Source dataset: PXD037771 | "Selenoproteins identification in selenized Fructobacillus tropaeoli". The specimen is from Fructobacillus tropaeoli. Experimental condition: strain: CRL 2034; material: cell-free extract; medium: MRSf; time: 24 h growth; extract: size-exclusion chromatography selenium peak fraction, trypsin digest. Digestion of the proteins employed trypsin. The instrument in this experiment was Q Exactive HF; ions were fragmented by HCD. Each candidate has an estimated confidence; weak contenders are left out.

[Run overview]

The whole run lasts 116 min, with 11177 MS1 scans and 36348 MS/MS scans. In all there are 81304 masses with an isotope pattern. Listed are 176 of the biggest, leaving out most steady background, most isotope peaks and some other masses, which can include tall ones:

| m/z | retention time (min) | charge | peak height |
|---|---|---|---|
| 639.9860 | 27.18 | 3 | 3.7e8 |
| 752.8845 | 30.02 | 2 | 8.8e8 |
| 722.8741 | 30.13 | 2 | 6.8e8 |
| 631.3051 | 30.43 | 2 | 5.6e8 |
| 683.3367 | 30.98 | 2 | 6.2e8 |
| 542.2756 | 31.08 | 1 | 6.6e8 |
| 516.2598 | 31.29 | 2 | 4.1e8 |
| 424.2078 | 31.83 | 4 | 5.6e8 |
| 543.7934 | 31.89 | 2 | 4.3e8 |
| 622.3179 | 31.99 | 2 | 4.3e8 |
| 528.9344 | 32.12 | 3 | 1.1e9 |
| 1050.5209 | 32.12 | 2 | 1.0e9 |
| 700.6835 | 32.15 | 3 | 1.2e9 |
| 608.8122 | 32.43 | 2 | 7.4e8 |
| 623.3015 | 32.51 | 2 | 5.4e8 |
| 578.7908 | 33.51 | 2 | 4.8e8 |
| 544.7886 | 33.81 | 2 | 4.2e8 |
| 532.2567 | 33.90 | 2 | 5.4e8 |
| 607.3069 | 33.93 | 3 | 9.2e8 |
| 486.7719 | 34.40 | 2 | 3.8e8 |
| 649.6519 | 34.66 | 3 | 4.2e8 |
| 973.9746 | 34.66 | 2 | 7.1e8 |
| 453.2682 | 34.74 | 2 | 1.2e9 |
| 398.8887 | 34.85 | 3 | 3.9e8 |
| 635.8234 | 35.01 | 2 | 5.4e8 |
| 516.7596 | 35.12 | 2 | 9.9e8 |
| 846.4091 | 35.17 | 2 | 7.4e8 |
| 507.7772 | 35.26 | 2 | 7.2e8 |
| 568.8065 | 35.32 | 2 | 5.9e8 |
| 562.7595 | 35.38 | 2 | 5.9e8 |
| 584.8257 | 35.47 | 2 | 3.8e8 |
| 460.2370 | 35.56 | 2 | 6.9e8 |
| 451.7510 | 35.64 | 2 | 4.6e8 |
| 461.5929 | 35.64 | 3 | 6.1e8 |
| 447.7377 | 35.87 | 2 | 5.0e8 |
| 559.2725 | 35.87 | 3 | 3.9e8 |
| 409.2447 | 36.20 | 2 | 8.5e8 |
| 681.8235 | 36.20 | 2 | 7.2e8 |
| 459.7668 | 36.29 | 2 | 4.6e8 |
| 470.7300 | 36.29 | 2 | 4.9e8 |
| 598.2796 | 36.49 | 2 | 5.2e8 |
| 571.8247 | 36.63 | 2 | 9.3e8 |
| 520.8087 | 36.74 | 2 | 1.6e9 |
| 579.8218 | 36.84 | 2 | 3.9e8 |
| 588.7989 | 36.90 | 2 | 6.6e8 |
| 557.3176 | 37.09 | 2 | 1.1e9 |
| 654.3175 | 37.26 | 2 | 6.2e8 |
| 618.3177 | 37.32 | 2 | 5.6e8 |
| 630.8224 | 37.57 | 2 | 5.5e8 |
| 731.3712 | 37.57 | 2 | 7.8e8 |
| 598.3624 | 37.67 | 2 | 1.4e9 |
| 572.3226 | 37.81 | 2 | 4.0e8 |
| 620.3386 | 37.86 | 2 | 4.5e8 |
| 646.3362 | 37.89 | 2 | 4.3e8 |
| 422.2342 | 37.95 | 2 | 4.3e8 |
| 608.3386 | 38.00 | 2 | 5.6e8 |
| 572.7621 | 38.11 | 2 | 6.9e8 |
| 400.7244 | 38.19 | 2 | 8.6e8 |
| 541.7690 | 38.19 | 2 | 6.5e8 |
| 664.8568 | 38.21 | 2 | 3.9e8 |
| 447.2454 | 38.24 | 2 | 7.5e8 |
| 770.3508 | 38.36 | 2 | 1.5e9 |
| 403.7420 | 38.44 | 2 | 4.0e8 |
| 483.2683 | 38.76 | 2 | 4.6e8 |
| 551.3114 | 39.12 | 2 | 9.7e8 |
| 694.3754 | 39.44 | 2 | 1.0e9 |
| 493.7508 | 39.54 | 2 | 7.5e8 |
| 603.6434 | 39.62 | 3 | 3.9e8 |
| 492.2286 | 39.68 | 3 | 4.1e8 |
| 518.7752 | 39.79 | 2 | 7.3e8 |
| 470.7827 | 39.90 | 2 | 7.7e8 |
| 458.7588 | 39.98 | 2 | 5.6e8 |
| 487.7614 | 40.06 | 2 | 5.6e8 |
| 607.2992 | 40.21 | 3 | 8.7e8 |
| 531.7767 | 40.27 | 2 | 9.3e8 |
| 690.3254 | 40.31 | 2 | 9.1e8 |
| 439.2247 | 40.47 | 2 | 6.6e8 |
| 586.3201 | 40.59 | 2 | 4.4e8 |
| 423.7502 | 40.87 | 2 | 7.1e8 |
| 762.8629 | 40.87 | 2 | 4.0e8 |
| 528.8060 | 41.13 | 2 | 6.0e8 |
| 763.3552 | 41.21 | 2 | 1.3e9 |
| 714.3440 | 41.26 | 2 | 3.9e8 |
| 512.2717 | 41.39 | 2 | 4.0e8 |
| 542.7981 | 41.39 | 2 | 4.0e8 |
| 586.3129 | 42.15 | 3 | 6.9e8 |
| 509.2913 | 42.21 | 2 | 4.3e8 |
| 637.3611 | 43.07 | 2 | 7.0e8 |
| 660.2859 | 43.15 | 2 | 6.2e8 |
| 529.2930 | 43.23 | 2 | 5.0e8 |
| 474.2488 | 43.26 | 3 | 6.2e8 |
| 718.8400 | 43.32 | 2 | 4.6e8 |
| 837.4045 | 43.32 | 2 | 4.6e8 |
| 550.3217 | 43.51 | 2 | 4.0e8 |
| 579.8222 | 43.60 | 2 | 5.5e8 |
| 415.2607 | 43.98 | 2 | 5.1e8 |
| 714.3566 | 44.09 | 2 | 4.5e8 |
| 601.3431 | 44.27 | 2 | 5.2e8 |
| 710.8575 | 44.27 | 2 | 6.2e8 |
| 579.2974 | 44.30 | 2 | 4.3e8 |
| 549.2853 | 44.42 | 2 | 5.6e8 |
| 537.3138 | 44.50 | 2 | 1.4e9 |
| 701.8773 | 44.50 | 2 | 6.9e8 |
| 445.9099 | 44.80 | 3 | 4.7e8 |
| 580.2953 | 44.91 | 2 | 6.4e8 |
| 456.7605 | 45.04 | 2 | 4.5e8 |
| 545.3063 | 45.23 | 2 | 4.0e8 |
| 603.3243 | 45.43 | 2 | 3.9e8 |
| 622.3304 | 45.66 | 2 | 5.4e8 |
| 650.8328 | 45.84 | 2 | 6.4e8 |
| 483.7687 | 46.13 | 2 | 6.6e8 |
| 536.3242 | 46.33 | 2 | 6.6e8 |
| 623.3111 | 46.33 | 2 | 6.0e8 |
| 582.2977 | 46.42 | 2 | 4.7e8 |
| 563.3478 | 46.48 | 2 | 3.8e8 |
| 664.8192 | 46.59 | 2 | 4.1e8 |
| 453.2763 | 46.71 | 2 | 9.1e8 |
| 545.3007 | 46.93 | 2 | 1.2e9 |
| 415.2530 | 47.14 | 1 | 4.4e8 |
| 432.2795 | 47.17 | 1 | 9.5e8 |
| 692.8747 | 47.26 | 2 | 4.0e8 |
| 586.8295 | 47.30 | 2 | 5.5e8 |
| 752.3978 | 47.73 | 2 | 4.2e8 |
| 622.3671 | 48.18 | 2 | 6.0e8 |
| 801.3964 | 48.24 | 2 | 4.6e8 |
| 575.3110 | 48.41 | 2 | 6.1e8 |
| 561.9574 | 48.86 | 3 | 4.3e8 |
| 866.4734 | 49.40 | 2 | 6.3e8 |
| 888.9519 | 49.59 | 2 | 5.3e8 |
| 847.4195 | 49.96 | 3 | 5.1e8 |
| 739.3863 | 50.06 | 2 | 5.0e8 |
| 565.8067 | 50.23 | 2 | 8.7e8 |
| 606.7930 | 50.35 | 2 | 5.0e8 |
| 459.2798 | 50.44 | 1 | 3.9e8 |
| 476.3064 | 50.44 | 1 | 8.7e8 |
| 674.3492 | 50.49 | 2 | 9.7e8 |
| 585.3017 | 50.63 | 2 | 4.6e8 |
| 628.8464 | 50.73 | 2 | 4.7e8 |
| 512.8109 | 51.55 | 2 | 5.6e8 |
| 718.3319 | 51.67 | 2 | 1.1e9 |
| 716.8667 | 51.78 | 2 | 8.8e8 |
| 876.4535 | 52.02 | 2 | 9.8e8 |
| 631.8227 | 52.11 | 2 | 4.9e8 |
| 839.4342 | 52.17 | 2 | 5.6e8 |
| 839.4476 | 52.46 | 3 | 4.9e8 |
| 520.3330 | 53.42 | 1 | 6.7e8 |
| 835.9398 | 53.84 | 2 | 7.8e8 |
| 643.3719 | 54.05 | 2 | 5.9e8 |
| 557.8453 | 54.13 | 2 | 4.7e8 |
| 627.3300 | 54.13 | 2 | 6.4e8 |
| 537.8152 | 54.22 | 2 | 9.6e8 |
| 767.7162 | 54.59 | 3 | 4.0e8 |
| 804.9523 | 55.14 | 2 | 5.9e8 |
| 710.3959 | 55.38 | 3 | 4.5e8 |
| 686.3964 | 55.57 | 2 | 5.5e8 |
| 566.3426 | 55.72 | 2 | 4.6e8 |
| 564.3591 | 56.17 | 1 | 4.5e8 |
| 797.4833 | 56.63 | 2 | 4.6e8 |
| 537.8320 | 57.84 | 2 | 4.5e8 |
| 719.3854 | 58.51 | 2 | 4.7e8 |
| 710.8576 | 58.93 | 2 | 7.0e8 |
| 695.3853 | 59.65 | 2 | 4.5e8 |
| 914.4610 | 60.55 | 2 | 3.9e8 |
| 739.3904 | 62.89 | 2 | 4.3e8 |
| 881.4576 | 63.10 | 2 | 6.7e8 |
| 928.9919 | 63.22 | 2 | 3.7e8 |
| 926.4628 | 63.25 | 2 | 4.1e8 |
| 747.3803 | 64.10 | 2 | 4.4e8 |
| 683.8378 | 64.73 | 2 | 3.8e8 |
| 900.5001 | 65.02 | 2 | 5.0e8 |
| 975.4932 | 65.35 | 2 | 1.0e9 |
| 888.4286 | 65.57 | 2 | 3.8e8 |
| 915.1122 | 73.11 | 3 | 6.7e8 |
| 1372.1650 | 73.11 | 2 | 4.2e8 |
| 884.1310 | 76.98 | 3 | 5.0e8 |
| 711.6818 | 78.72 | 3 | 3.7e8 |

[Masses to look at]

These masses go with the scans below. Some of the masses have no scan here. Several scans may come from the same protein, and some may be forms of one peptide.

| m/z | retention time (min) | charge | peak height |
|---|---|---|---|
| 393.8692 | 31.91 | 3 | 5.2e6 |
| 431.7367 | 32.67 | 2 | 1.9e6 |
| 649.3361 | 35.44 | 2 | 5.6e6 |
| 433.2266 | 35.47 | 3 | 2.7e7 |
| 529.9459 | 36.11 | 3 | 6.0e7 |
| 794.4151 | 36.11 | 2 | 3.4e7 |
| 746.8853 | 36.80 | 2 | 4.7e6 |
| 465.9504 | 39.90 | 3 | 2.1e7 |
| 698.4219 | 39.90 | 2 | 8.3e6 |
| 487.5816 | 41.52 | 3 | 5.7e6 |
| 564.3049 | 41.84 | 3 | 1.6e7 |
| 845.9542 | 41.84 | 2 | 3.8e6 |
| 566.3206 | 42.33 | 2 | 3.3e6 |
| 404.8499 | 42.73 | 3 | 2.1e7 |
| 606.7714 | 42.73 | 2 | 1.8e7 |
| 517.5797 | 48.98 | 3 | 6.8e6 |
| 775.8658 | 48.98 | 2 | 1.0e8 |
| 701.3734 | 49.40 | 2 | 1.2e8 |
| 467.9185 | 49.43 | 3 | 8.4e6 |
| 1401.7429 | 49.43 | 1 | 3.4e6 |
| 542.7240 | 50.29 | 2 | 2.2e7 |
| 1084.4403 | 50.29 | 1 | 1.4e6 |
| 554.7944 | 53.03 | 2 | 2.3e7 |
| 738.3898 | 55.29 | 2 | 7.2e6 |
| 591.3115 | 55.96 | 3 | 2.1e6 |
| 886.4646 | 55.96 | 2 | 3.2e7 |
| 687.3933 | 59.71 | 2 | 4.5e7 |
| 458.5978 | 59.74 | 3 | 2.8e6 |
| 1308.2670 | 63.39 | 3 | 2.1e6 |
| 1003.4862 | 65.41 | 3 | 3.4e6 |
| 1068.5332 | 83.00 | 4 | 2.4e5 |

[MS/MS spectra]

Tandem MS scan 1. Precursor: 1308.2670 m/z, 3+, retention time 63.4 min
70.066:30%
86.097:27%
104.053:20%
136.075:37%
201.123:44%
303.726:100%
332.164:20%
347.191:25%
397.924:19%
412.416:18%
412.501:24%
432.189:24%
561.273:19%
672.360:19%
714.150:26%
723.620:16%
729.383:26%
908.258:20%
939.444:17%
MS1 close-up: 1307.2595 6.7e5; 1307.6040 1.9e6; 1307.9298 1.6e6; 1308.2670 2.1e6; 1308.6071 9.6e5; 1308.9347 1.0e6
Annotated peaks: b2+ = 201.123, imm. Y = 136.075, imm. P = 70.066, imm. L/I = 86.097, y7+ = 729.383, y3+ = 347.191, internal NYPG = 432.189, imm. M = 104.053, b3+ = 332.164, y6+ = 672.360
Peptide call: TVMLDQGIYGGQMNNTAEVENYPGYNSIMGPDLAEK picked at isotope +3, 35% or TVMLDQGIYGGQMNNTAEVEN[Deamidated]YPGYNSIMGPDLAEK picked at isotope +2, 5% or TVMLDQGIYGGQMN[Deamidated]NTAEVENYPGYNSIMGPDLAEK picked at isotope +2, 5% or TVMLDQGIYGGQMNN[Deamidated]TAEVENYPGYNSIMGPDLAEK picked at isotope +2, 5%
The 1 Da shift has two readings: isotope or deamidation.

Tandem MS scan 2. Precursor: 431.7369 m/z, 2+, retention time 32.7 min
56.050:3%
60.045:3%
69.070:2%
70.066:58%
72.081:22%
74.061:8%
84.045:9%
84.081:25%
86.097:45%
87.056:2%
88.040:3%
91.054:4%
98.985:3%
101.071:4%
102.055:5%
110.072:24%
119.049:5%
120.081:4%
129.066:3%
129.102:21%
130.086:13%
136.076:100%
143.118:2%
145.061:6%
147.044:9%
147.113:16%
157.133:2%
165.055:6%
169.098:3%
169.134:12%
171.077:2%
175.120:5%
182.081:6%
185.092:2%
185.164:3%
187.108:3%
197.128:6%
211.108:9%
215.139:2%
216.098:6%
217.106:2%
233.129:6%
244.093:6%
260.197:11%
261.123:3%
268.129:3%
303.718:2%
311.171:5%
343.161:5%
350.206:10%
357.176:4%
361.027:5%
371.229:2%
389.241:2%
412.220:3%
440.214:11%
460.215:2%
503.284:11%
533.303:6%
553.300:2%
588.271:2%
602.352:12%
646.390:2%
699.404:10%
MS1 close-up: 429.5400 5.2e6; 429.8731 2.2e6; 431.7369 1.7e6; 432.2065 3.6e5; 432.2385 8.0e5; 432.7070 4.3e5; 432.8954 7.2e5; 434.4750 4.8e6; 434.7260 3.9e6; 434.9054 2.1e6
Annotated peaks: imm. Y = 136.076, imm. P = 70.066, imm. L/I = 86.097, imm. K-NH3 = 84.081, imm. V = 72.081, y1-H2O+ = 129.102, y1+ = 147.113, y1-NH3+ = 130.086, internal PV-CO = 169.134, y5+ = 602.352, y2+ = 260.197, internal PVNE = 440.214, y4+ = 503.284, y6++ = 350.206, y6+ = 699.404, imm. E-H2O = 84.045, internal NE = 244.093, internal NE-CO = 216.098, a2+ = 233.129, internal PV = 197.128, imm. E = 102.055, internal VNE = 343.161, internal PVN = 311.171, internal NEL = 357.176, b2+ = 261.123, imm. N = 87.056, internal PVNEL = 553.300, y3+ = 389.241, y3-H2O+ = 371.229
Peptide call: YPVNELK, 99%

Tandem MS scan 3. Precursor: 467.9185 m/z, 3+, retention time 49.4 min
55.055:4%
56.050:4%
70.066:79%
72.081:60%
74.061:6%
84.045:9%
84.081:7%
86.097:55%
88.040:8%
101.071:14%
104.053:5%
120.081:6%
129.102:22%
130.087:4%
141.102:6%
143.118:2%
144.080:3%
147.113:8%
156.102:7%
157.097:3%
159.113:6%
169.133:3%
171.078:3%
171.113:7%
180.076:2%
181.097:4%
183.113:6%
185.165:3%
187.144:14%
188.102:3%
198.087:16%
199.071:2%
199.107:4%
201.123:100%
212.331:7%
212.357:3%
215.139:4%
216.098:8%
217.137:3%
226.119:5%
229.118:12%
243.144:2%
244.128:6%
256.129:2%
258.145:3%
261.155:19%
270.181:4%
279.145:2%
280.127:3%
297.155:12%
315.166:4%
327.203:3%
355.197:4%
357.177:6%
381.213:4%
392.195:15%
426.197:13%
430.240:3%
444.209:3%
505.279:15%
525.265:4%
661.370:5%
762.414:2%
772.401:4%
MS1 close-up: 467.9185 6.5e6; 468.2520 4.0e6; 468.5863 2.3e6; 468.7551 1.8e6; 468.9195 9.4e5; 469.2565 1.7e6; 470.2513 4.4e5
Annotated peaks: a2+ = 201.123, imm. P = 70.066, imm. V = 72.081, imm. L/I = 86.097, y1-H2O+ = 129.102, y2+ = 261.155, internal QS-H2O = 198.087, y3+ = 392.195, y4+ = 505.279, imm. Q = 101.071, b4-H2O+ = 426.197, b2+ = 229.118, internal QSV-H2O = 297.155, imm. Q-NH3 = 84.045, y1+ = 147.113, internal QS = 216.098, a1+ = 88.040, internal PT-CO = 171.113, imm. K-NH3 = 84.081, b3+ = 357.177, y2-NH3+ = 244.128, y1++ = 74.061, y6+ = 661.370, imm. M = 104.053, internal QSV = 315.166, y1-NH3+ = 130.087, b5-H2O+ = 525.265, internal PT = 199.107, internal VPTG = 355.197, internal GVL = 270.181, internal PT-H2O = 181.097, internal TGV = 258.145, internal GV = 157.097, b4+ = 444.209, y8++ = 430.240, internal QS-CO = 188.102, internal PTG = 256.129, y7+ = 762.414, y2-H2O+ = 243.144
Peptide call: DIQSVPTGVLMNK, 99%

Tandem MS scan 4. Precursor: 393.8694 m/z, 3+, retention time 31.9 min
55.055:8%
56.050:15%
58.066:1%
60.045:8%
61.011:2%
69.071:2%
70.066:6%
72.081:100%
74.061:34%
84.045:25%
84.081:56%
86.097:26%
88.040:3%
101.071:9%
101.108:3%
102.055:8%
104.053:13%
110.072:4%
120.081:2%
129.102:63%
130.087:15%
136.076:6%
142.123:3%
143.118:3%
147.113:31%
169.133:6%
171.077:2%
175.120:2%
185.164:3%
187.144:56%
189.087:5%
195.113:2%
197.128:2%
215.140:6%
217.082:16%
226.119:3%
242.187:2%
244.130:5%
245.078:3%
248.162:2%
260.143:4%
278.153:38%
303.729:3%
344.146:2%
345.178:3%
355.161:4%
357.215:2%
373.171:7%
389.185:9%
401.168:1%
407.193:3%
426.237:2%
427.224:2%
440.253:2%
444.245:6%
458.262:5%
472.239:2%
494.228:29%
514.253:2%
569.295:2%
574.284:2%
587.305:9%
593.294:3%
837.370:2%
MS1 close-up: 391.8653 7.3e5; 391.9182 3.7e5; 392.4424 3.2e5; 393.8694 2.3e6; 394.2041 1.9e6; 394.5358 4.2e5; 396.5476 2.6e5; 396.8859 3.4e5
Annotated peaks: none made
Peptide call: no reliable match

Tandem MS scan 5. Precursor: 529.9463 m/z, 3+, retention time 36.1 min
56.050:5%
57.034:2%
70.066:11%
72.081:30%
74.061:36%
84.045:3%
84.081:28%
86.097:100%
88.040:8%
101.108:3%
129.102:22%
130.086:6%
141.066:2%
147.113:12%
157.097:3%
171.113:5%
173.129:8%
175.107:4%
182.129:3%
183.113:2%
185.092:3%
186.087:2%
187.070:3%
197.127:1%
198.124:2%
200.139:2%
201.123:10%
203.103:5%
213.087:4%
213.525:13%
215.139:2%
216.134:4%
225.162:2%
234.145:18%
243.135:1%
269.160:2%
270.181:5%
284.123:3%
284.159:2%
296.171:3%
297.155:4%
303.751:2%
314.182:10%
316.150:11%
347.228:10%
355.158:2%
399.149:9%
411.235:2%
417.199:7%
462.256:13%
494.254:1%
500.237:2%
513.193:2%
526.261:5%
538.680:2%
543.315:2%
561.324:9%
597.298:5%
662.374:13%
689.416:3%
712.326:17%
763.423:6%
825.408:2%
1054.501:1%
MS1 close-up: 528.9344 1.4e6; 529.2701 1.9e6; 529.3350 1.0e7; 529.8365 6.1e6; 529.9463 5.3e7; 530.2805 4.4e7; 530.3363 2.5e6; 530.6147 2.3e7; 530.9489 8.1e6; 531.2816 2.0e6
Annotated peaks: imm. L/I = 86.097, y1++ = 74.061, imm. V = 72.081, imm. K-NH3 = 84.081, y1-H2O+ = 129.102, y2+ = 234.145, b7+ = 712.326, y4+ = 462.256, y6+ = 662.374, y1+ = 147.113, internal TVD = 316.150, imm. P = 70.066, b3+ = 314.182, internal TV = 201.123, y3+ = 347.228, y5+ = 561.324, internal PDAD = 399.149, imm. D = 88.040, internal TV-CO = 173.129, internal TTVD = 417.199, y1-NH3+ = 130.086, y7+ = 763.423, internal TT = 203.103, b5+ = 526.261, b6+ = 597.298, b3-NH3+ = 297.155, y2-H2O+ = 216.134, internal PD = 213.087, internal TT-CO = 175.107, internal PD-CO = 185.092, b3-H2O+ = 296.171, internal PDA = 284.123, b2-H2O+ = 182.129, a1+ = 101.108, internal DA = 187.070, b8+ = 825.408, b2+ = 200.139, b4+ = 411.235, y5-H2O+ = 543.315, internal AN = 186.087, b2-NH3+ = 183.113, internal LT = 215.139, internal LT-H2O = 197.127
Peptide call: KANPDADLTTVDISK, 99%

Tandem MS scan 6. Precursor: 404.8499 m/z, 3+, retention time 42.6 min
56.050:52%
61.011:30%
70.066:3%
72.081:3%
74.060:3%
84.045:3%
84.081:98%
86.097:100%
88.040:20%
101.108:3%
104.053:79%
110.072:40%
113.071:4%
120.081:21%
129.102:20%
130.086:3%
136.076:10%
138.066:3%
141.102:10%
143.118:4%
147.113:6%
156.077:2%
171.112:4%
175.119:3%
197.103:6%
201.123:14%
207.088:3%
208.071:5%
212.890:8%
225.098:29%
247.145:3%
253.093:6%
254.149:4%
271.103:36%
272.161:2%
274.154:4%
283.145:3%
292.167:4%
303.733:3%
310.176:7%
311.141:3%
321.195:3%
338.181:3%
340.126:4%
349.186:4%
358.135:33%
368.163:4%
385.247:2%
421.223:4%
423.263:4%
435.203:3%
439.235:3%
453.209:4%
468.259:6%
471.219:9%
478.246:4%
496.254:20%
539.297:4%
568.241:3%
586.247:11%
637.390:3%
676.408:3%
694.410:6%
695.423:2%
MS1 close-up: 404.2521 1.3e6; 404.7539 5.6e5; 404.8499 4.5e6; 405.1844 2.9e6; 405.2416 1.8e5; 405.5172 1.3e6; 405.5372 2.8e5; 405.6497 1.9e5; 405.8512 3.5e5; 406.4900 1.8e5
Annotated peaks: imm. L/I = 86.097, imm. K-NH3 = 84.081, imm. M = 104.053, imm. H = 110.072, y2+ = 271.103, y3+ = 358.135, internal SH = 225.098, imm. F = 120.081, imm. D = 88.040, b4+ = 496.254, internal LS = 201.123, y5+ = 586.247, imm. Y = 136.076, y4+ = 471.219, y2-H2O+ = 253.093, a4+ = 468.259, internal SH-CO = 197.103, y4-H2O+ = 453.209, b4-H2O+ = 478.246, y3-H2O+ = 340.126, internal YFG = 368.163, b2-H2O+ = 274.154, b2+ = 292.167, b3-H2O+ = 421.223, internal LSH = 338.181, b3+ = 439.235, a1+ = 101.108, internal YF-CO = 283.145, y5-H2O+ = 568.241, internal SH-H2O = 207.088, internal YF = 311.141
Peptide call: KYFGMDLSHD, 99%
Apparently also in the isolation window: LGTLLYK, charge 2, m/z 404.25; its peaks: y1+ = 147.113, b2+ = 171.112, b3+ = 272.161, y2+ = 310.176, b4+ = 385.247, y3+ = 423.263, y5+ = 637.390, y6+ = 694.410

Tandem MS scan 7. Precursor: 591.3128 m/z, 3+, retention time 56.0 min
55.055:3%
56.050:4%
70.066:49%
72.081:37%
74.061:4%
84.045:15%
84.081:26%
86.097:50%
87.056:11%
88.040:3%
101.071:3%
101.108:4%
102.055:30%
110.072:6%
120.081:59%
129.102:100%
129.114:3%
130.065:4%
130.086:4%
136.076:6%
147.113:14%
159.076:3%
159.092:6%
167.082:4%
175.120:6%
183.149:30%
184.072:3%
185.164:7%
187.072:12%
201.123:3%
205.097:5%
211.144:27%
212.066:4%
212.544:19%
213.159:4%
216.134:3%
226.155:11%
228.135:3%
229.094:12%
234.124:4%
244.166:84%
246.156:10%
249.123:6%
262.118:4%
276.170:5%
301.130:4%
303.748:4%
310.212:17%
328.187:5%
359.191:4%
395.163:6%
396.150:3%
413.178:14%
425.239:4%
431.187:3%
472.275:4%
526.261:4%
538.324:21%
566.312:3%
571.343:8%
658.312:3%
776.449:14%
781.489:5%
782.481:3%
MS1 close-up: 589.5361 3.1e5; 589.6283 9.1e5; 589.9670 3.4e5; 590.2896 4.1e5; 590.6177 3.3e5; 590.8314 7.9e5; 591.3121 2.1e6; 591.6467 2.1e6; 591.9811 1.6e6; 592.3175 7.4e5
Annotated peaks: y1-H2O+ = 129.102, y2+ = 244.166, imm. F = 120.081, imm. L/I = 86.097, imm. P = 70.066, imm. V = 72.081, internal PI-CO = 183.149, imm. E = 102.055, internal PI = 211.144, imm. K-NH3 = 84.081, internal PIVID = 538.324, internal PIV = 310.212, imm. E-H2O = 84.045, y1+ = 147.113, b4-H2O+ = 413.178, b2+ = 229.094, internal GE = 187.072, y2-H2O+ = 226.155, a1+ = 87.056, y5+ = 571.343, internal IV-CO = 185.164, y7+ = 781.489, internal FG = 205.097, internal VID = 328.187, internal IV = 213.159, internal NF = 262.118, y1++ = 74.061, b5-H2O+ = 526.261, y3+ = 359.191, y1-NH3+ = 130.086, b2-NH3+ = 212.066, internal VIDP = 425.239, internal NF-CO = 234.124, y4+ = 472.275, imm. K = 101.108, b6+ = 658.312, internal IN = 228.135, imm. D = 88.040, b4+ = 431.187, internal GE-CO = 159.076
Peptide call: NNTTINFGEPIVIDPK, 99%

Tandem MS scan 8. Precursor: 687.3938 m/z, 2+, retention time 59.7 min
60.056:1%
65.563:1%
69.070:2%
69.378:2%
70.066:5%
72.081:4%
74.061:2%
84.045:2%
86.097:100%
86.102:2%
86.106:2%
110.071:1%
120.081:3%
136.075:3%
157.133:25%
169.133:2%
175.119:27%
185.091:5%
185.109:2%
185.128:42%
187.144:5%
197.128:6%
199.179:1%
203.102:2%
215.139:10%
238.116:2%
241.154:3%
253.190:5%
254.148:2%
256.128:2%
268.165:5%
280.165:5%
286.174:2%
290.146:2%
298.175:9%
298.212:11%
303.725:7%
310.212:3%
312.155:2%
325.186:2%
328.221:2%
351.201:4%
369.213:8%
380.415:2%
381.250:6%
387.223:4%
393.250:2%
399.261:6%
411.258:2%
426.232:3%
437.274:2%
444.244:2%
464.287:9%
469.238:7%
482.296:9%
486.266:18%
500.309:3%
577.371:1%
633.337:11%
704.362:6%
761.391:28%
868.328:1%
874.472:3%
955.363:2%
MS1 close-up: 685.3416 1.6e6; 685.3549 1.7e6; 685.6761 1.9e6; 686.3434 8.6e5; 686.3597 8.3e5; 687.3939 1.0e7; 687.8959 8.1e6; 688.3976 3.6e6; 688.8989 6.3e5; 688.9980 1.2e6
Annotated peaks: imm. L/I = 86.097, b2+ = 185.128, y7+ = 761.391, y1+ = 175.119, a2+ = 157.133, y4+ = 486.266, b3+ = 298.212, y5+ = 633.337, internal IT = 215.139, b5-H2O+ = 482.296, y4-NH3+ = 469.238, b4-H2O+ = 381.250, b4+ = 399.261, internal PV = 197.128, y6+ = 704.362, internal IT-CO = 187.144, internal TT-H2O = 185.091, imm. P = 70.066, imm. V = 72.081, internal LIT-H2O = 310.212, b5+ = 500.309, y8+ = 874.472, imm. F = 120.081, imm. T = 74.061, internal PV-CO = 169.133, internal PVD = 312.155, internal TT = 203.102, internal LIT = 328.221, y2+ = 290.146
Peptide call: ALITTLGAFPVDR, 99%

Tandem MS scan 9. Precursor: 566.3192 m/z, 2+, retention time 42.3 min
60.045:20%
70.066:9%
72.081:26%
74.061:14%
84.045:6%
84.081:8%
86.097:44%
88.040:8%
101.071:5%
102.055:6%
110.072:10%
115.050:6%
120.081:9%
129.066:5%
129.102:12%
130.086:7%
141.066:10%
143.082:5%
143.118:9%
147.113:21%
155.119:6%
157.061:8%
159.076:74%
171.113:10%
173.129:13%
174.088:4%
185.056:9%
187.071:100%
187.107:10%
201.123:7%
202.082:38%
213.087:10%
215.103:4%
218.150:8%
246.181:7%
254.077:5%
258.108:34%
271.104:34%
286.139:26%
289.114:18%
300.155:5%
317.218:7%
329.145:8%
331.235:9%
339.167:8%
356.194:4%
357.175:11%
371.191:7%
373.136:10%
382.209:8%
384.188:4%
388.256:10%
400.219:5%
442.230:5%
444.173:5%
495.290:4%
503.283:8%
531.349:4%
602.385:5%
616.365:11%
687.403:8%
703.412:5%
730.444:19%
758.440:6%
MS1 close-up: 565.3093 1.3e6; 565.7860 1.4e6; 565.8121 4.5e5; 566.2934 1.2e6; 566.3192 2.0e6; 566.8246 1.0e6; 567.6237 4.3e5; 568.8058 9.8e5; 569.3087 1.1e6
Annotated peaks: imm. L/I = 86.097, b2+ = 202.082, b3-H2O+ = 271.104, y1+ = 147.113, a1+ = 60.045, y8+ = 730.444, b3+ = 289.114, y1-H2O+ = 129.102, y3+ = 331.235, b2-NH3+ = 185.056, imm. K-NH3 = 84.081, y2+ = 218.150, y2-NH3+ = 201.123, y1-NH3+ = 130.086, y6+ = 602.385, b4-H2O+ = 384.188, y5+ = 531.349, a2+ = 174.088
Peptide call: SNSIGAASILAK, 90%

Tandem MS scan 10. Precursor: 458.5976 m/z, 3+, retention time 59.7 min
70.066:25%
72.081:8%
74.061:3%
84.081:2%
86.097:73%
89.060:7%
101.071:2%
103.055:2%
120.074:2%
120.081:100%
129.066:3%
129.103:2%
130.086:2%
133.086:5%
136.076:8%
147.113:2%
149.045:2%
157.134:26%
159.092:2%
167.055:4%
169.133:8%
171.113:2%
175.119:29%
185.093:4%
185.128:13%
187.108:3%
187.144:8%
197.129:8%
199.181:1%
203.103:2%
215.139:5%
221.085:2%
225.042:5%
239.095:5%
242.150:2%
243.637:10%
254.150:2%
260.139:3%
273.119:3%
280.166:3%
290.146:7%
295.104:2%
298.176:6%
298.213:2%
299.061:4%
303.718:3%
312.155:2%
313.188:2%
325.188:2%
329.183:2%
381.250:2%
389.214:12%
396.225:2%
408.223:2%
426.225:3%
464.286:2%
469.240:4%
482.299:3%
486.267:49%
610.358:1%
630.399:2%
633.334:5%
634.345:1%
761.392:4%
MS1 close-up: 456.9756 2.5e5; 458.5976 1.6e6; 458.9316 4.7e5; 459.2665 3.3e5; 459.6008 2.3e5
Same neutral mass as scan 8, in a different charge state and at about the same time. Shared peaks include scan 8's b2+, b3+, y1+, y2+, y4+, y5+ and y7+.
Annotated peaks: imm. F = 120.081, imm. L/I = 86.097, y4+ = 486.267, y1+ = 175.119, a2+ = 157.134, imm. P = 70.066, b2+ = 185.128, y3+ = 389.214, y4++ = 243.637, internal PV = 197.129, internal PV-CO = 169.133, internal IT-CO = 187.144, imm. V = 72.081, y2+ = 290.146, internal IT = 215.139, y5+ = 633.334, y4-NH3+ = 469.240, y7+ = 761.392, internal TT-H2O = 185.093, y2-NH3+ = 273.119, b5-H2O+ = 482.299, imm. T = 74.061, internal GA = 129.066, internal PVD = 312.155, internal TT = 203.103, b3+ = 298.213, internal LGA = 242.150, internal GA-CO = 101.071, b4-H2O+ = 381.250, internal LG = 171.113
Peptide call: ALITTLGAFPVDR, 99%

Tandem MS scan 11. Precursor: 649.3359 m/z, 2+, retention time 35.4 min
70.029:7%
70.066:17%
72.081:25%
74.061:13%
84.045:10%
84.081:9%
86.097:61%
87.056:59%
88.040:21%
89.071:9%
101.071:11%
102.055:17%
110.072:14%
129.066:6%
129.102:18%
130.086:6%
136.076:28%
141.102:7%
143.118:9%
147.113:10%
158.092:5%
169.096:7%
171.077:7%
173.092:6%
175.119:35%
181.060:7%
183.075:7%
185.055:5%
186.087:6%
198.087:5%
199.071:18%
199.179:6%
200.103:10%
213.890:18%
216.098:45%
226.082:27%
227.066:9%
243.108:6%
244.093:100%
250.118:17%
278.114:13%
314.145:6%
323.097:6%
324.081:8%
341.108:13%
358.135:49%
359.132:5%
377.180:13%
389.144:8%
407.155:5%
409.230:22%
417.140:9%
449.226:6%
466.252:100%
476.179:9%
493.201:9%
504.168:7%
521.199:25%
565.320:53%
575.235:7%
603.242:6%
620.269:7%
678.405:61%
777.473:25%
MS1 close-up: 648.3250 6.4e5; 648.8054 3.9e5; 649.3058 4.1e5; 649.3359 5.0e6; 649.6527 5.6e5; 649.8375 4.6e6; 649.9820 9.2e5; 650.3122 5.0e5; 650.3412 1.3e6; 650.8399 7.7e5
Annotated peaks: y4+ = 466.252, b2+ = 244.093, y6+ = 678.405, imm. L/I = 86.097, a1+ = 87.056, y5+ = 565.320, b3+ = 358.135, a2+ = 216.098, y1+ = 175.119, imm. Y = 136.076, b2-H2O+ = 226.082, b4+ = 521.199, y7+ = 777.473, imm. V = 72.081, y3+ = 409.230, imm. P = 70.066, internal NY-CO = 250.118, imm. E = 102.055, imm. H = 110.072, b3-NH3+ = 341.108, internal NY = 278.114, internal NYV = 377.180, imm. E-H2O = 84.045, a4+ = 493.201, b2-NH3+ = 227.066, internal ENY-H2O = 389.144, b5+ = 620.269, b4-NH3+ = 504.168, y4-NH3+ = 449.226, b5-NH3+ = 603.242, internal ENY = 407.155, y1-NH3+ = 158.092
Peptide call: NENYVLVGPHR, 99%

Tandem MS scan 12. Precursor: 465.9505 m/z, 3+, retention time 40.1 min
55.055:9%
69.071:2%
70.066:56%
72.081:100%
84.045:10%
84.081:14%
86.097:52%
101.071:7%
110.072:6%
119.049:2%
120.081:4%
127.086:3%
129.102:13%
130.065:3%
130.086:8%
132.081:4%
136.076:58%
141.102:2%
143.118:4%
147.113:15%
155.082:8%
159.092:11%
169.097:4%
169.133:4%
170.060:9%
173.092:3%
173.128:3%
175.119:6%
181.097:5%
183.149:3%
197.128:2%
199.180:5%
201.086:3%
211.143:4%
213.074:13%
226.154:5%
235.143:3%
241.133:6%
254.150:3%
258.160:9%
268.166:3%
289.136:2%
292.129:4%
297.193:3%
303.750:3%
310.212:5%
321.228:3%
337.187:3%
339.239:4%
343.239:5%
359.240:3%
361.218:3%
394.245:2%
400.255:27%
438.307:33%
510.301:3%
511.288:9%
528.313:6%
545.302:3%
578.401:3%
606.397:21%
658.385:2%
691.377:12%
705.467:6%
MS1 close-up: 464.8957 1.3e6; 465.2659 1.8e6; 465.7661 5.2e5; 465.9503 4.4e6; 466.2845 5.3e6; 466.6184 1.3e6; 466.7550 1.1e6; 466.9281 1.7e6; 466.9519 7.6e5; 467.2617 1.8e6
Annotated peaks: imm. V = 72.081, imm. Y = 136.076, imm. P = 70.066, imm. L/I = 86.097, b4+ = 438.307, y4+ = 400.255, b6+ = 606.397, y1+ = 147.113, imm. K-NH3 = 84.081, y1-H2O+ = 129.102, y6+ = 691.377, imm. Q-NH3 = 84.045, y5-NH3+ = 511.288, y1-NH3+ = 130.086, internal GP = 155.082, imm. Q = 101.071, y5+ = 528.313, b7+ = 705.467, b2+ = 226.154, internal PIV = 310.212, b4-NH3++ = 211.143, b3+ = 339.239, internal VP-CO = 169.133, internal YQ = 292.129, internal PA = 169.097, internal GP-CO = 127.086, b3-H2O+ = 321.228, internal VPA = 268.166, internal GPV = 254.150, a6+ = 578.401, internal PA-CO = 141.102, internal VP = 197.128
Peptide call: KPIVPAVYQGPVK, 99%

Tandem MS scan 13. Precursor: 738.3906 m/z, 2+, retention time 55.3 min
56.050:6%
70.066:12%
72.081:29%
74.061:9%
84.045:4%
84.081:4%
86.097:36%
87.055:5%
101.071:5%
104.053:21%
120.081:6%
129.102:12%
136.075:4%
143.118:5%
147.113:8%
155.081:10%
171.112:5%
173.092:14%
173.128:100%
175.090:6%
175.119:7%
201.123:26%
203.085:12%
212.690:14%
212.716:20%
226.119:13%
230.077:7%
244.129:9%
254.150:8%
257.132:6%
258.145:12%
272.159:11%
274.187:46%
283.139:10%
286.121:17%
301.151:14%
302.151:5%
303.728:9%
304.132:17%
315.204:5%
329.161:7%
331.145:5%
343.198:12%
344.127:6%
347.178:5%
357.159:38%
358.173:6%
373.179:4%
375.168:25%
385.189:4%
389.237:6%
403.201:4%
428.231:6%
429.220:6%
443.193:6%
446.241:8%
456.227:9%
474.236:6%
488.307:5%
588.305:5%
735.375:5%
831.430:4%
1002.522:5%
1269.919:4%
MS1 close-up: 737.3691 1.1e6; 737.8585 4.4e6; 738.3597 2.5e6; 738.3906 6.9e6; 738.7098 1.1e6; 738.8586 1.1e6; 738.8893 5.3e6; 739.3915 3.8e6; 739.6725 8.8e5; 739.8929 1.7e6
Annotated peaks: y2+ = 274.187, b4-H2O+ = 357.159, imm. L/I = 86.097, imm. V = 72.081, b4+ = 375.168, imm. M = 104.053, b3+ = 304.132, b3-H2O+ = 286.121, internal AT = 173.092, internal ATA-H2O = 226.119, internal ATAV = 343.198, b2+ = 203.085, imm. P = 70.066, internal TAV = 272.159, internal PG = 155.081, imm. T = 74.061, internal ATA = 244.129, b5-H2O+ = 456.227, y4+ = 446.241, internal VPG = 254.150, y1+ = 175.119, b5+ = 474.236, a2+ = 175.090, y4-H2O+ = 428.231, imm. F = 120.081, y10+ = 1002.522, internal AV = 171.112, internal AV-CO = 143.118, y6+ = 588.305, y7+ = 735.375, y8-NH3+ = 831.430
Peptide call: MATAVPGIFAAGDVR, 99%

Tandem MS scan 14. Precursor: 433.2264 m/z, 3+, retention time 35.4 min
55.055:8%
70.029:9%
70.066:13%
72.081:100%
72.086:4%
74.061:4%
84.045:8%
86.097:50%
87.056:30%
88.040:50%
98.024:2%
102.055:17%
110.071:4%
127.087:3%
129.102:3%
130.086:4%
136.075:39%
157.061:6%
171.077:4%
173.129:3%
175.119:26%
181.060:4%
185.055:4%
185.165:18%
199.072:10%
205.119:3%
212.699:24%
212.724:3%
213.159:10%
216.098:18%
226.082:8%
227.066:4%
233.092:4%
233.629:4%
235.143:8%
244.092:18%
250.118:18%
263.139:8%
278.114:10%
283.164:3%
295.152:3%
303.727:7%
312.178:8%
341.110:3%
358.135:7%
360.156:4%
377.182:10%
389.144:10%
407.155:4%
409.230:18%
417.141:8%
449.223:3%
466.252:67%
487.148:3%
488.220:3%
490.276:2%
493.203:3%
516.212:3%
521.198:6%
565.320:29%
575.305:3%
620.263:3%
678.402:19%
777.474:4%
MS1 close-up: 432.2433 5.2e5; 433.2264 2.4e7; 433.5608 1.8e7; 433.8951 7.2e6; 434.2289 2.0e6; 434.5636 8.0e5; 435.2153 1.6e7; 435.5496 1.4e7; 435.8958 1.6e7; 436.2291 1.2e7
The same neutral mass as scan 11, at another charge and at about the same time. Shared peaks include scan 11's b4+, b5+, y1+, y3+, y4+, y5+, y6+ and y7+.
Annotated peaks: imm. V = 72.081, y4+ = 466.252, imm. L/I = 86.097, imm. Y = 136.075, a1+ = 87.056, y5+ = 565.320, y1+ = 175.119, y6+ = 678.402, internal VL-CO = 185.165, y3+ = 409.230, a2+ = 216.098, b2+ = 244.092, internal NY-CO = 250.118, imm. E = 102.055, imm. P = 70.066, internal NY = 278.114, internal VL = 213.159, internal NYV = 377.182, internal ENY-H2O = 389.144, internal YV-CO = 235.143, y2+ = 312.178, b2-H2O+ = 226.082, imm. E-H2O = 84.045, internal YV = 263.139, b3+ = 358.135, b4+ = 521.198, internal ENY = 407.155, b2-NH3+ = 227.066, y4++ = 233.629, y7+ = 777.474, imm. H = 110.071, y4-NH3+ = 449.223, y5++ = 283.164, b5+ = 620.263, y2-NH3+ = 295.152, a4+ = 493.203, y3++ = 205.119, b3-NH3+ = 341.110
Peptide call: NENYVLVGPHR, 99%

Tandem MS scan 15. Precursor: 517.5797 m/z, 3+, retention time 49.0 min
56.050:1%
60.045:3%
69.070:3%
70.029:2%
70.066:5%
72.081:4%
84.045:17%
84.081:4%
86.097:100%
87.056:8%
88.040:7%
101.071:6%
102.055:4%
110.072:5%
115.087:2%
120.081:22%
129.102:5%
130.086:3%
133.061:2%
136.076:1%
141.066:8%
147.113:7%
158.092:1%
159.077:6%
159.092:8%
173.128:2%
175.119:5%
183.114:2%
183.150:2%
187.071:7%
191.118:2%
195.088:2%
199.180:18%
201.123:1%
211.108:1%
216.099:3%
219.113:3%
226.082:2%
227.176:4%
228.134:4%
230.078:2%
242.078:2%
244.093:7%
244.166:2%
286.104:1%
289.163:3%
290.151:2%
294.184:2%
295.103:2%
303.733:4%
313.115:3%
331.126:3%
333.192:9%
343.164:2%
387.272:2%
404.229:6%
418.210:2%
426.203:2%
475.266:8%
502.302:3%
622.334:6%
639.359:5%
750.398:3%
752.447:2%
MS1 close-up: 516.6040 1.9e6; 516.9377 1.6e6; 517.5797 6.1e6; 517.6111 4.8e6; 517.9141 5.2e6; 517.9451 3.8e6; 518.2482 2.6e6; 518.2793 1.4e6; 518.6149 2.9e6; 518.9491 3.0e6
Annotated peaks: imm. L/I = 86.097, imm. F = 120.081, imm. Q-NH3 = 84.045, y2+ = 333.192, y4+ = 475.266, imm. W = 159.092, imm. N = 87.056, b2+ = 187.071, imm. D = 88.040, b3+ = 244.093, y1+ = 147.113, a2+ = 159.077, y3+ = 404.229, imm. Q = 101.071, y5+ = 622.334, y1-H2O+ = 129.102, imm. K-NH3 = 84.081, internal LN = 228.134, b4-H2O+ = 313.115, y1-NH3+ = 130.086, y7+ = 750.398, a3+ = 216.099, imm. S = 60.045, internal AF = 219.113, b4+ = 331.126, b3-H2O+ = 226.082, internal ND = 230.078, internal AF-CO = 191.118, internal SL-CO = 173.128, internal AFA = 290.151, internal SL-H2O = 183.114, internal SL = 201.123
Peptide call: ADGSLNDQGAFAAWK, 99%

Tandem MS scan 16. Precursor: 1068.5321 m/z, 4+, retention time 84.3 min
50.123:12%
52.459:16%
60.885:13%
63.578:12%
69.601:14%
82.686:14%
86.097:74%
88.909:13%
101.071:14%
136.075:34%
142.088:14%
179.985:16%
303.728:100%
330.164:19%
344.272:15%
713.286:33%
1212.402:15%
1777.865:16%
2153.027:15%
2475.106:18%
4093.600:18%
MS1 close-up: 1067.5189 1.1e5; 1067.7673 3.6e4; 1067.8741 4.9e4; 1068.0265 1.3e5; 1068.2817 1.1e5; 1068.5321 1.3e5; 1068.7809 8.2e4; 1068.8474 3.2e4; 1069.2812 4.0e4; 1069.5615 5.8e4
Annotated peaks: none made
Peptide call: unknown

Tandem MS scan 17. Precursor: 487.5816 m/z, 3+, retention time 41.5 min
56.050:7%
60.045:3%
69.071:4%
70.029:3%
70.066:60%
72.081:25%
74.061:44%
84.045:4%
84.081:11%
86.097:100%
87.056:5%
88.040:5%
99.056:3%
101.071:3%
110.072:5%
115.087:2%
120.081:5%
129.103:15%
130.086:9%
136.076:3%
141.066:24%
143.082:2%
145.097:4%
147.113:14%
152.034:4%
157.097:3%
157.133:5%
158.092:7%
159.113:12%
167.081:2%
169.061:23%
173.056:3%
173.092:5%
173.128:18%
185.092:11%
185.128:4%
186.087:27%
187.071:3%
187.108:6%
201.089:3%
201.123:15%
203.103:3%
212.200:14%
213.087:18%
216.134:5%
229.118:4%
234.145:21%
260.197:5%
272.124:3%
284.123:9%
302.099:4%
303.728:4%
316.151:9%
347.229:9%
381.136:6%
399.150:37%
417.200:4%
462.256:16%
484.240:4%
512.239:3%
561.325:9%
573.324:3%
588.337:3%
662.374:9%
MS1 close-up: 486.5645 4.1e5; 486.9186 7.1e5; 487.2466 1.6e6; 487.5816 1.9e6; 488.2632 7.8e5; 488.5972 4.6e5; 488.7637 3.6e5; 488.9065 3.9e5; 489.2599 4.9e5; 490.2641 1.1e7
Annotated peaks: imm. L/I = 86.097, imm. P = 70.066, y1++ = 74.061, internal PDAD = 399.150, b2+ = 186.087, imm. V = 72.081, b2-NH3+ = 169.061, y2+ = 234.145, internal TV-CO = 173.128, internal PD = 213.087, y4+ = 462.256, internal TV = 201.123, y1-H2O+ = 129.103, y1+ = 147.113, internal PD-CO = 185.092, imm. K-NH3 = 84.081, y6+ = 662.374, internal TVD = 316.151, y1-NH3+ = 130.086, y3+ = 347.229, y5+ = 561.325, internal PDA = 284.123, a2+ = 158.092, b4-NH3+ = 381.136, imm. N = 87.056, imm. D = 88.040, y2-H2O+ = 216.134, internal DAD = 302.099, internal DL = 229.118, internal TTVD = 417.200, internal TT = 203.103, internal DA = 187.071, imm. S = 60.045, internal PDADL = 512.239
Peptide call: ANPDADLTTVDISK picked at isotope +1, 99%

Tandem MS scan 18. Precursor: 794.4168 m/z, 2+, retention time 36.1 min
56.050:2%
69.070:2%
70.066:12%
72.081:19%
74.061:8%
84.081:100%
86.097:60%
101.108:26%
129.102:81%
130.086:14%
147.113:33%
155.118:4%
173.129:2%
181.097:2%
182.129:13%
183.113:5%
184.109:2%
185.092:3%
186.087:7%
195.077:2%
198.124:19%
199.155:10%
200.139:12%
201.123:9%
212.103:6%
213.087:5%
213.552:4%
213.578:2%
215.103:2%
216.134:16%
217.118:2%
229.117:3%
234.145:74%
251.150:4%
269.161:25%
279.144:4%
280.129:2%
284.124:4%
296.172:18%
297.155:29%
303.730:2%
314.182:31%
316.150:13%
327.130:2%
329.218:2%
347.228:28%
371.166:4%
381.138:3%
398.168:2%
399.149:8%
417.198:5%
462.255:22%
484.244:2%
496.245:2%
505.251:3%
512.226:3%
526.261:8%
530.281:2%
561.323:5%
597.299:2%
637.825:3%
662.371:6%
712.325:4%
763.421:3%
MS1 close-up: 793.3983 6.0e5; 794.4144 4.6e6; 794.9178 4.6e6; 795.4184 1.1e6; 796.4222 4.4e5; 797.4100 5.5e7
Same neutral mass as scan 5, in a different charge state and at about the same time. Recurring here: scan 5's b7+, y1+, y2+, y3+, y4+, y5+, y6+ and y7+.
Annotated peaks: imm. K-NH3 = 84.081, y1-H2O+ = 129.102, y2+ = 234.145, imm. L/I = 86.097, y1+ = 147.113, b3+ = 314.182, b3-NH3+ = 297.155, y3+ = 347.228, a1+ = 101.108, y4+ = 462.255, imm. V = 72.081, b3-H2O+ = 296.172, y2-H2O+ = 216.134, y1-NH3+ = 130.086, b2-H2O+ = 182.129, internal TVD = 316.150, b2+ = 200.139, imm. P = 70.066, internal TV = 201.123, internal PDAD = 399.149, b5+ = 526.261, imm. T = 74.061, internal AN = 186.087, internal NP = 212.103, y6+ = 662.371, internal PD = 213.087, y5+ = 561.323, b2-NH3+ = 183.113, internal TTVD = 417.198, internal PDA = 284.124, b7+ = 712.325, b10-H2O++ = 505.251, y7+ = 763.421, y12++ = 637.825, internal DL = 229.117, internal PD-CO = 185.092, internal VD = 215.103, b6+ = 597.299, internal ANPD = 398.168, internal TV-CO = 173.129, y3-H2O+ = 329.218, y2-NH3+ = 217.118, internal NP-CO = 184.109, internal NPD = 327.130
Peptide call: KANPDADLTTVDISK, 99%

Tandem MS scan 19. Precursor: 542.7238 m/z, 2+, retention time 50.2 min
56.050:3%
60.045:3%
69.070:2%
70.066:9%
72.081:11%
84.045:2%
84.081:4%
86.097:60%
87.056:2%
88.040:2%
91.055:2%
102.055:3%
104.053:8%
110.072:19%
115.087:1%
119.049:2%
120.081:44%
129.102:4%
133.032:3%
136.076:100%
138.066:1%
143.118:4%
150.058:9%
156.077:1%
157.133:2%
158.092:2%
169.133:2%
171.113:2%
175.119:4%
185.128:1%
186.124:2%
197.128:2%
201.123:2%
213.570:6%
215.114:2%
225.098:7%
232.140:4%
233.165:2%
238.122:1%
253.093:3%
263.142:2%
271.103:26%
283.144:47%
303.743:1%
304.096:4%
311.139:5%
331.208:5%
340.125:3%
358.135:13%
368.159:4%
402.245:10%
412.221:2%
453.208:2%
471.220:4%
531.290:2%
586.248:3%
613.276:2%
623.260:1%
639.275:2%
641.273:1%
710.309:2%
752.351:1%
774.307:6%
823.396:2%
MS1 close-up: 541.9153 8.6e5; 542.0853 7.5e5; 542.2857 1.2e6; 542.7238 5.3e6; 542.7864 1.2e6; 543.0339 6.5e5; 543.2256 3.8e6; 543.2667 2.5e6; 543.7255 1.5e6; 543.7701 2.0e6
Against scan 6, the neutral mass is about 128.09 Da lighter. Shared peaks include that scan's y2+, y3+, y4+ and y5+. Moved by the same mass: that scan's b3+ to 311.139 (b2+ here), b4+ to 368.159 (b3+ here).
Annotated peaks: imm. Y = 136.076, imm. L/I = 86.097, a2+ = 283.144, imm. F = 120.081, y2+ = 271.103, imm. H = 110.072, y3+ = 358.135, imm. M = 104.053, internal SH = 225.098, y7+ = 774.307, b2+ = 311.139, b3+ = 368.159, internal GMD = 304.096, y4+ = 471.220, y5+ = 586.248, y2-H2O+ = 253.093, imm. S = 60.045, y3-H2O+ = 340.125, y4-H2O+ = 453.208, imm. D = 88.040, internal LS = 201.123
Peptide call: YFGMDLSHD, 99%

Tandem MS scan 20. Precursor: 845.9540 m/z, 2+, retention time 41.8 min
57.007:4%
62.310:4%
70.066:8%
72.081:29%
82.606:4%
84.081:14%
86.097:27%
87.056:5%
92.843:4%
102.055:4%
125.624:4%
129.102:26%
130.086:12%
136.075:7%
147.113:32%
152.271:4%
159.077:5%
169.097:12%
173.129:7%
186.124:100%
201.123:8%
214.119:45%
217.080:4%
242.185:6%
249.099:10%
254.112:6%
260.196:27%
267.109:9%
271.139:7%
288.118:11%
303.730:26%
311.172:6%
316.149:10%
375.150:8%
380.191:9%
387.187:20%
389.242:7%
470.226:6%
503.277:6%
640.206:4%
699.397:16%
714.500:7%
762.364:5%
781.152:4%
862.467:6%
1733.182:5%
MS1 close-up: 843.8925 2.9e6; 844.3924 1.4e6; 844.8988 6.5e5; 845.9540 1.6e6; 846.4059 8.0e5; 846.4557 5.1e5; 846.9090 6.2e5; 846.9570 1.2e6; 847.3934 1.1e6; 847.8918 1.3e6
Against scan 2, the neutral mass is about 828.43 Da heavier. Recurring here: scan 2's y1+, y2+, y3+, y4+ and y6+.
Annotated peaks: a2+ = 186.124, b2+ = 214.119, y1+ = 147.113, imm. V = 72.081, y2+ = 260.196, imm. L/I = 86.097, y1-H2O+ = 129.102, y6+ = 699.397, imm. K-NH3 = 84.081, y1-NH3+ = 130.086, imm. P = 70.066, internal GTDT = 375.150, b3+ = 271.139, imm. Y = 136.075, y3+ = 389.242, y2-H2O+ = 242.185, b3-NH3+ = 254.112, y4+ = 503.277, internal PVN = 311.172, y7+ = 862.467, a1+ = 87.056, internal GT = 159.077, internal TD = 217.080, imm. E = 102.055
Peptide call: NVGTDTIKYPVNELK, 99%

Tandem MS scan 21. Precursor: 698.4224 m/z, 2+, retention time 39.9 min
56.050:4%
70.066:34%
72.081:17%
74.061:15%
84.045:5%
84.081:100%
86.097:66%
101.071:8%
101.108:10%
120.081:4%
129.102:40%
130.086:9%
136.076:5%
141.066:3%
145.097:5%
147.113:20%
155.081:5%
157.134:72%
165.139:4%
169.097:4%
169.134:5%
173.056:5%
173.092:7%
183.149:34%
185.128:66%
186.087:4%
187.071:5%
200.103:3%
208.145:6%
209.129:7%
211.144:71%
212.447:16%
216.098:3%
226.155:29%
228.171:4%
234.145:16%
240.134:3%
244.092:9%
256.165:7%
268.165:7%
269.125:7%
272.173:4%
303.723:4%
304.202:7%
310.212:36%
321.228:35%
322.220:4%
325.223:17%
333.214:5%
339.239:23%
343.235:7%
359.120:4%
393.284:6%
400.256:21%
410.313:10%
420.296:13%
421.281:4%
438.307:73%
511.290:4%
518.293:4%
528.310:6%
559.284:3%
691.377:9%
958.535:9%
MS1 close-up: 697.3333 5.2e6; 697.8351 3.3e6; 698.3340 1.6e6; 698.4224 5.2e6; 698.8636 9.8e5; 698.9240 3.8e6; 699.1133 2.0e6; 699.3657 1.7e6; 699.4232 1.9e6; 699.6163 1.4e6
The same neutral mass as scan 12, in a different charge state and at about the same time. Shared peaks include that scan's b2+, b3+, b4+, y1+, y4+, y5+ and y6+.
Annotated peaks: imm. K-NH3 = 84.081, b4+ = 438.307, imm. L/I = 86.097, y1-H2O+ = 129.102, internal PIV = 310.212, b3-H2O+ = 321.228, imm. P = 70.066, b2+ = 226.155, b3+ = 339.239, y4+ = 400.256, y1+ = 147.113, y3-H2O+ = 325.223, imm. V = 72.081, b4-H2O+ = 420.296, a4+ = 410.313, a1+ = 101.108, y1-NH3+ = 130.086, y6+ = 691.377, y9+ = 958.535, imm. Q = 101.071, internal VPA = 268.165, y3+ = 343.235, b2-NH3+ = 209.129, b2-H2O+ = 208.145, y5+ = 528.310, imm. Q-NH3 = 84.045, imm. Y = 136.076, y5-NH3+ = 511.290, b4-NH3+ = 421.281, y2-H2O+ = 228.171, internal PAVYQ = 559.284
Peptide call: KPIVPAVYQGPVK, 99%

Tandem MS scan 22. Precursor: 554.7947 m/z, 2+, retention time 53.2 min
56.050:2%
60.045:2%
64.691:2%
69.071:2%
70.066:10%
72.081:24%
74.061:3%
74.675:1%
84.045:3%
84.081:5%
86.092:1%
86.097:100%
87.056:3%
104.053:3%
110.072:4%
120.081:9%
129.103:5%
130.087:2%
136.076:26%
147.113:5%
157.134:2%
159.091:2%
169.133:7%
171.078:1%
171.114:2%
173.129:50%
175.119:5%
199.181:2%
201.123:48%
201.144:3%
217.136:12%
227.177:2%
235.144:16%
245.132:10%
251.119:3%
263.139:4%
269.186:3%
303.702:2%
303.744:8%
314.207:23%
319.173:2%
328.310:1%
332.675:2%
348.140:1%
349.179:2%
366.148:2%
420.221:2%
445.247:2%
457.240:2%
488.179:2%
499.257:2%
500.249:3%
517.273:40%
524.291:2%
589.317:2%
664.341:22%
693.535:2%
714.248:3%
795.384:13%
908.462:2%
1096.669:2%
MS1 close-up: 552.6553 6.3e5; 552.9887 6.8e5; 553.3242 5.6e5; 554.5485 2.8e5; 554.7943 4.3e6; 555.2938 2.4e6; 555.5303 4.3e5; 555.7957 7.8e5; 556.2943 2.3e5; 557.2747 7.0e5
Annotated peaks: imm. L/I = 86.097, a2+ = 173.129, b2+ = 201.123, y5+ = 517.273, b3+ = 314.207, y6+ = 664.341, y7+ = 795.384, internal IM-CO = 217.136, internal IM = 245.132, imm. P = 70.066, imm. F = 120.081, y1+ = 175.119, imm. T = 74.061, y5-NH3+ = 500.249, imm. M = 104.053, internal LI-CO = 199.181, y4+ = 420.221, internal LI = 227.177, y3+ = 319.173, y8+ = 908.462, a1+ = 60.045, y6++ = 332.675, y5-H2O+ = 499.257, b4+ = 445.247
Peptide call: SLIMFPTGSR, 99%

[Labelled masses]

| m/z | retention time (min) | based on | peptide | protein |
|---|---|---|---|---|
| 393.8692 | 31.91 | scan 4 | unassigned | - |
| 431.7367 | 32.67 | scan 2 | YPVNELK | 1-acyl-sn-glycerol-3-phosphate acyltransferase (PlsC) (A0ABN9YSE4) |
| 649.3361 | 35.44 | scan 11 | NENYVLVGPHR | 1-acyl-sn-glycerol-3-phosphate acyltransferase (PlsC) (A0ABN9YSE4) |
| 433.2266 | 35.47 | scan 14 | NENYVLVGPHR | 1-acyl-sn-glycerol-3-phosphate acyltransferase (PlsC) (A0ABN9YSE4) |
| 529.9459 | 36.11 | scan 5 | KANPDADLTTVDISK | Amino acid ABC transporter substrate-binding protein (A0A3F3H1B6) |
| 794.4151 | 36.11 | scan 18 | KANPDADLTTVDISK | Amino acid ABC transporter substrate-binding protein (A0A3F3H1B6) |
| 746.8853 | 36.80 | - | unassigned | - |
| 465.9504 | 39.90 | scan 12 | KPIVPAVYQGPVK | 1-acyl-sn-glycerol-3-phosphate acyltransferase (PlsC) (A0ABN9YSE4) |
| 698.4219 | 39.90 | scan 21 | KPIVPAVYQGPVK | 1-acyl-sn-glycerol-3-phosphate acyltransferase (PlsC) (A0ABN9YSE4) |
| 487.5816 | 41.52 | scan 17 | ANPDADLTTVDISK picked at isotope +1 | Amino acid ABC transporter substrate-binding protein (A0A3F3H1B6) |
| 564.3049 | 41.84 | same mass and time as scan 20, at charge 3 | NVGTDTIKYPVNELK | 1-acyl-sn-glycerol-3-phosphate acyltransferase (PlsC) (A0ABN9YSE4) |
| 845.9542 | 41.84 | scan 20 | NVGTDTIKYPVNELK | 1-acyl-sn-glycerol-3-phosphate acyltransferase (PlsC) (A0ABN9YSE4) |
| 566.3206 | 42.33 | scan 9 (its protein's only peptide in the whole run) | SNSIGAASILAK | rnhB (rests on one peptide) |
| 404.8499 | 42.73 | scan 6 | KYFGMDLSHD | Amino acid ABC transporter substrate-binding protein (A0A3F3H1B6) |
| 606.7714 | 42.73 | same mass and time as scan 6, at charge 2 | KYFGMDLSHD | Amino acid ABC transporter substrate-binding protein (A0A3F3H1B6) |
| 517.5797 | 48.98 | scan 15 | ADGSLNDQGAFAAWK | Amino acid ABC transporter substrate-binding protein (A0A3F3H1B6) |
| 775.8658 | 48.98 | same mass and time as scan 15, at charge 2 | ADGSLNDQGAFAAWK | Amino acid ABC transporter substrate-binding protein (A0A3F3H1B6) |
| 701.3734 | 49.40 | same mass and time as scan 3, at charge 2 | DIQSVPTGVLMNK | Amino acid ABC transporter substrate-binding protein (A0A3F3H1B6) |
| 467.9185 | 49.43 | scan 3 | DIQSVPTGVLMNK | Amino acid ABC transporter substrate-binding protein (A0A3F3H1B6) |
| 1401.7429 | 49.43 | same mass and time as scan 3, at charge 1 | DIQSVPTGVLMNK | Amino acid ABC transporter substrate-binding protein (A0A3F3H1B6) |
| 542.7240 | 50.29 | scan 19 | YFGMDLSHD | Amino acid ABC transporter substrate-binding protein (A0A3F3H1B6) |
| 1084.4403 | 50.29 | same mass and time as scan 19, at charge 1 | YFGMDLSHD | Amino acid ABC transporter substrate-binding protein (A0A3F3H1B6) |
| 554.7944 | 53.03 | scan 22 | SLIMFPTGSR | 1-acyl-sn-glycerol-3-phosphate acyltransferase (PlsC) (A0ABN9YSE4) |
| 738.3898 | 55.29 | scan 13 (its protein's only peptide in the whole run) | MATAVPGIFAAGDVR | Thioredoxin reductase (A0A3F3H147) (rests on one peptide) |
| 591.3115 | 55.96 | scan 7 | NNTTINFGEPIVIDPK | 1-acyl-sn-glycerol-3-phosphate acyltransferase (PlsC) (A0ABN9YSE4) |
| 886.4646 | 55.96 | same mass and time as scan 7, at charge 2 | NNTTINFGEPIVIDPK | 1-acyl-sn-glycerol-3-phosphate acyltransferase (PlsC) (A0ABN9YSE4) |
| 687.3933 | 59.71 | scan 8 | ALITTLGAFPVDR | 1-acyl-sn-glycerol-3-phosphate acyltransferase (PlsC) (A0ABN9YSE4) |
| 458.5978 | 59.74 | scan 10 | ALITTLGAFPVDR | 1-acyl-sn-glycerol-3-phosphate acyltransferase (PlsC) (A0ABN9YSE4) |
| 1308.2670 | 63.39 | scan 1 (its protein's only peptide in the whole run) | TVMLDQGIYGGQMNNTAEVENYPGYNSIMGPDLAEK picked at isotope +3 (only a guess) | Thioredoxin reductase (A0A3F3H147), if the peptide is right (rests on one peptide) |
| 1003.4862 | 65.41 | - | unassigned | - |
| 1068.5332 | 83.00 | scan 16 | unassigned | - |

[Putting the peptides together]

- Scans 2, 7, 8, 10, 11, 12, 14, 20, 21 and 22: 7 peptides of 1-acyl-sn-glycerol-3-phosphate acyltransferase (PlsC) (R53137_KAKDMLNK_00616, A0ABN9YSE4). These scans cover residues 33-43, 76-88, 90-104, 109-118, 136-148 and 156-171 of its 211 residues.
- Scans 3, 5, 6, 15, 17, 18 and 19: 6 peptides of Amino acid ABC transporter substrate-binding protein (FTRO_0041350, A0A3F3H1B6). These scans cover residues 184-226 and 254-263 of its 263 residues.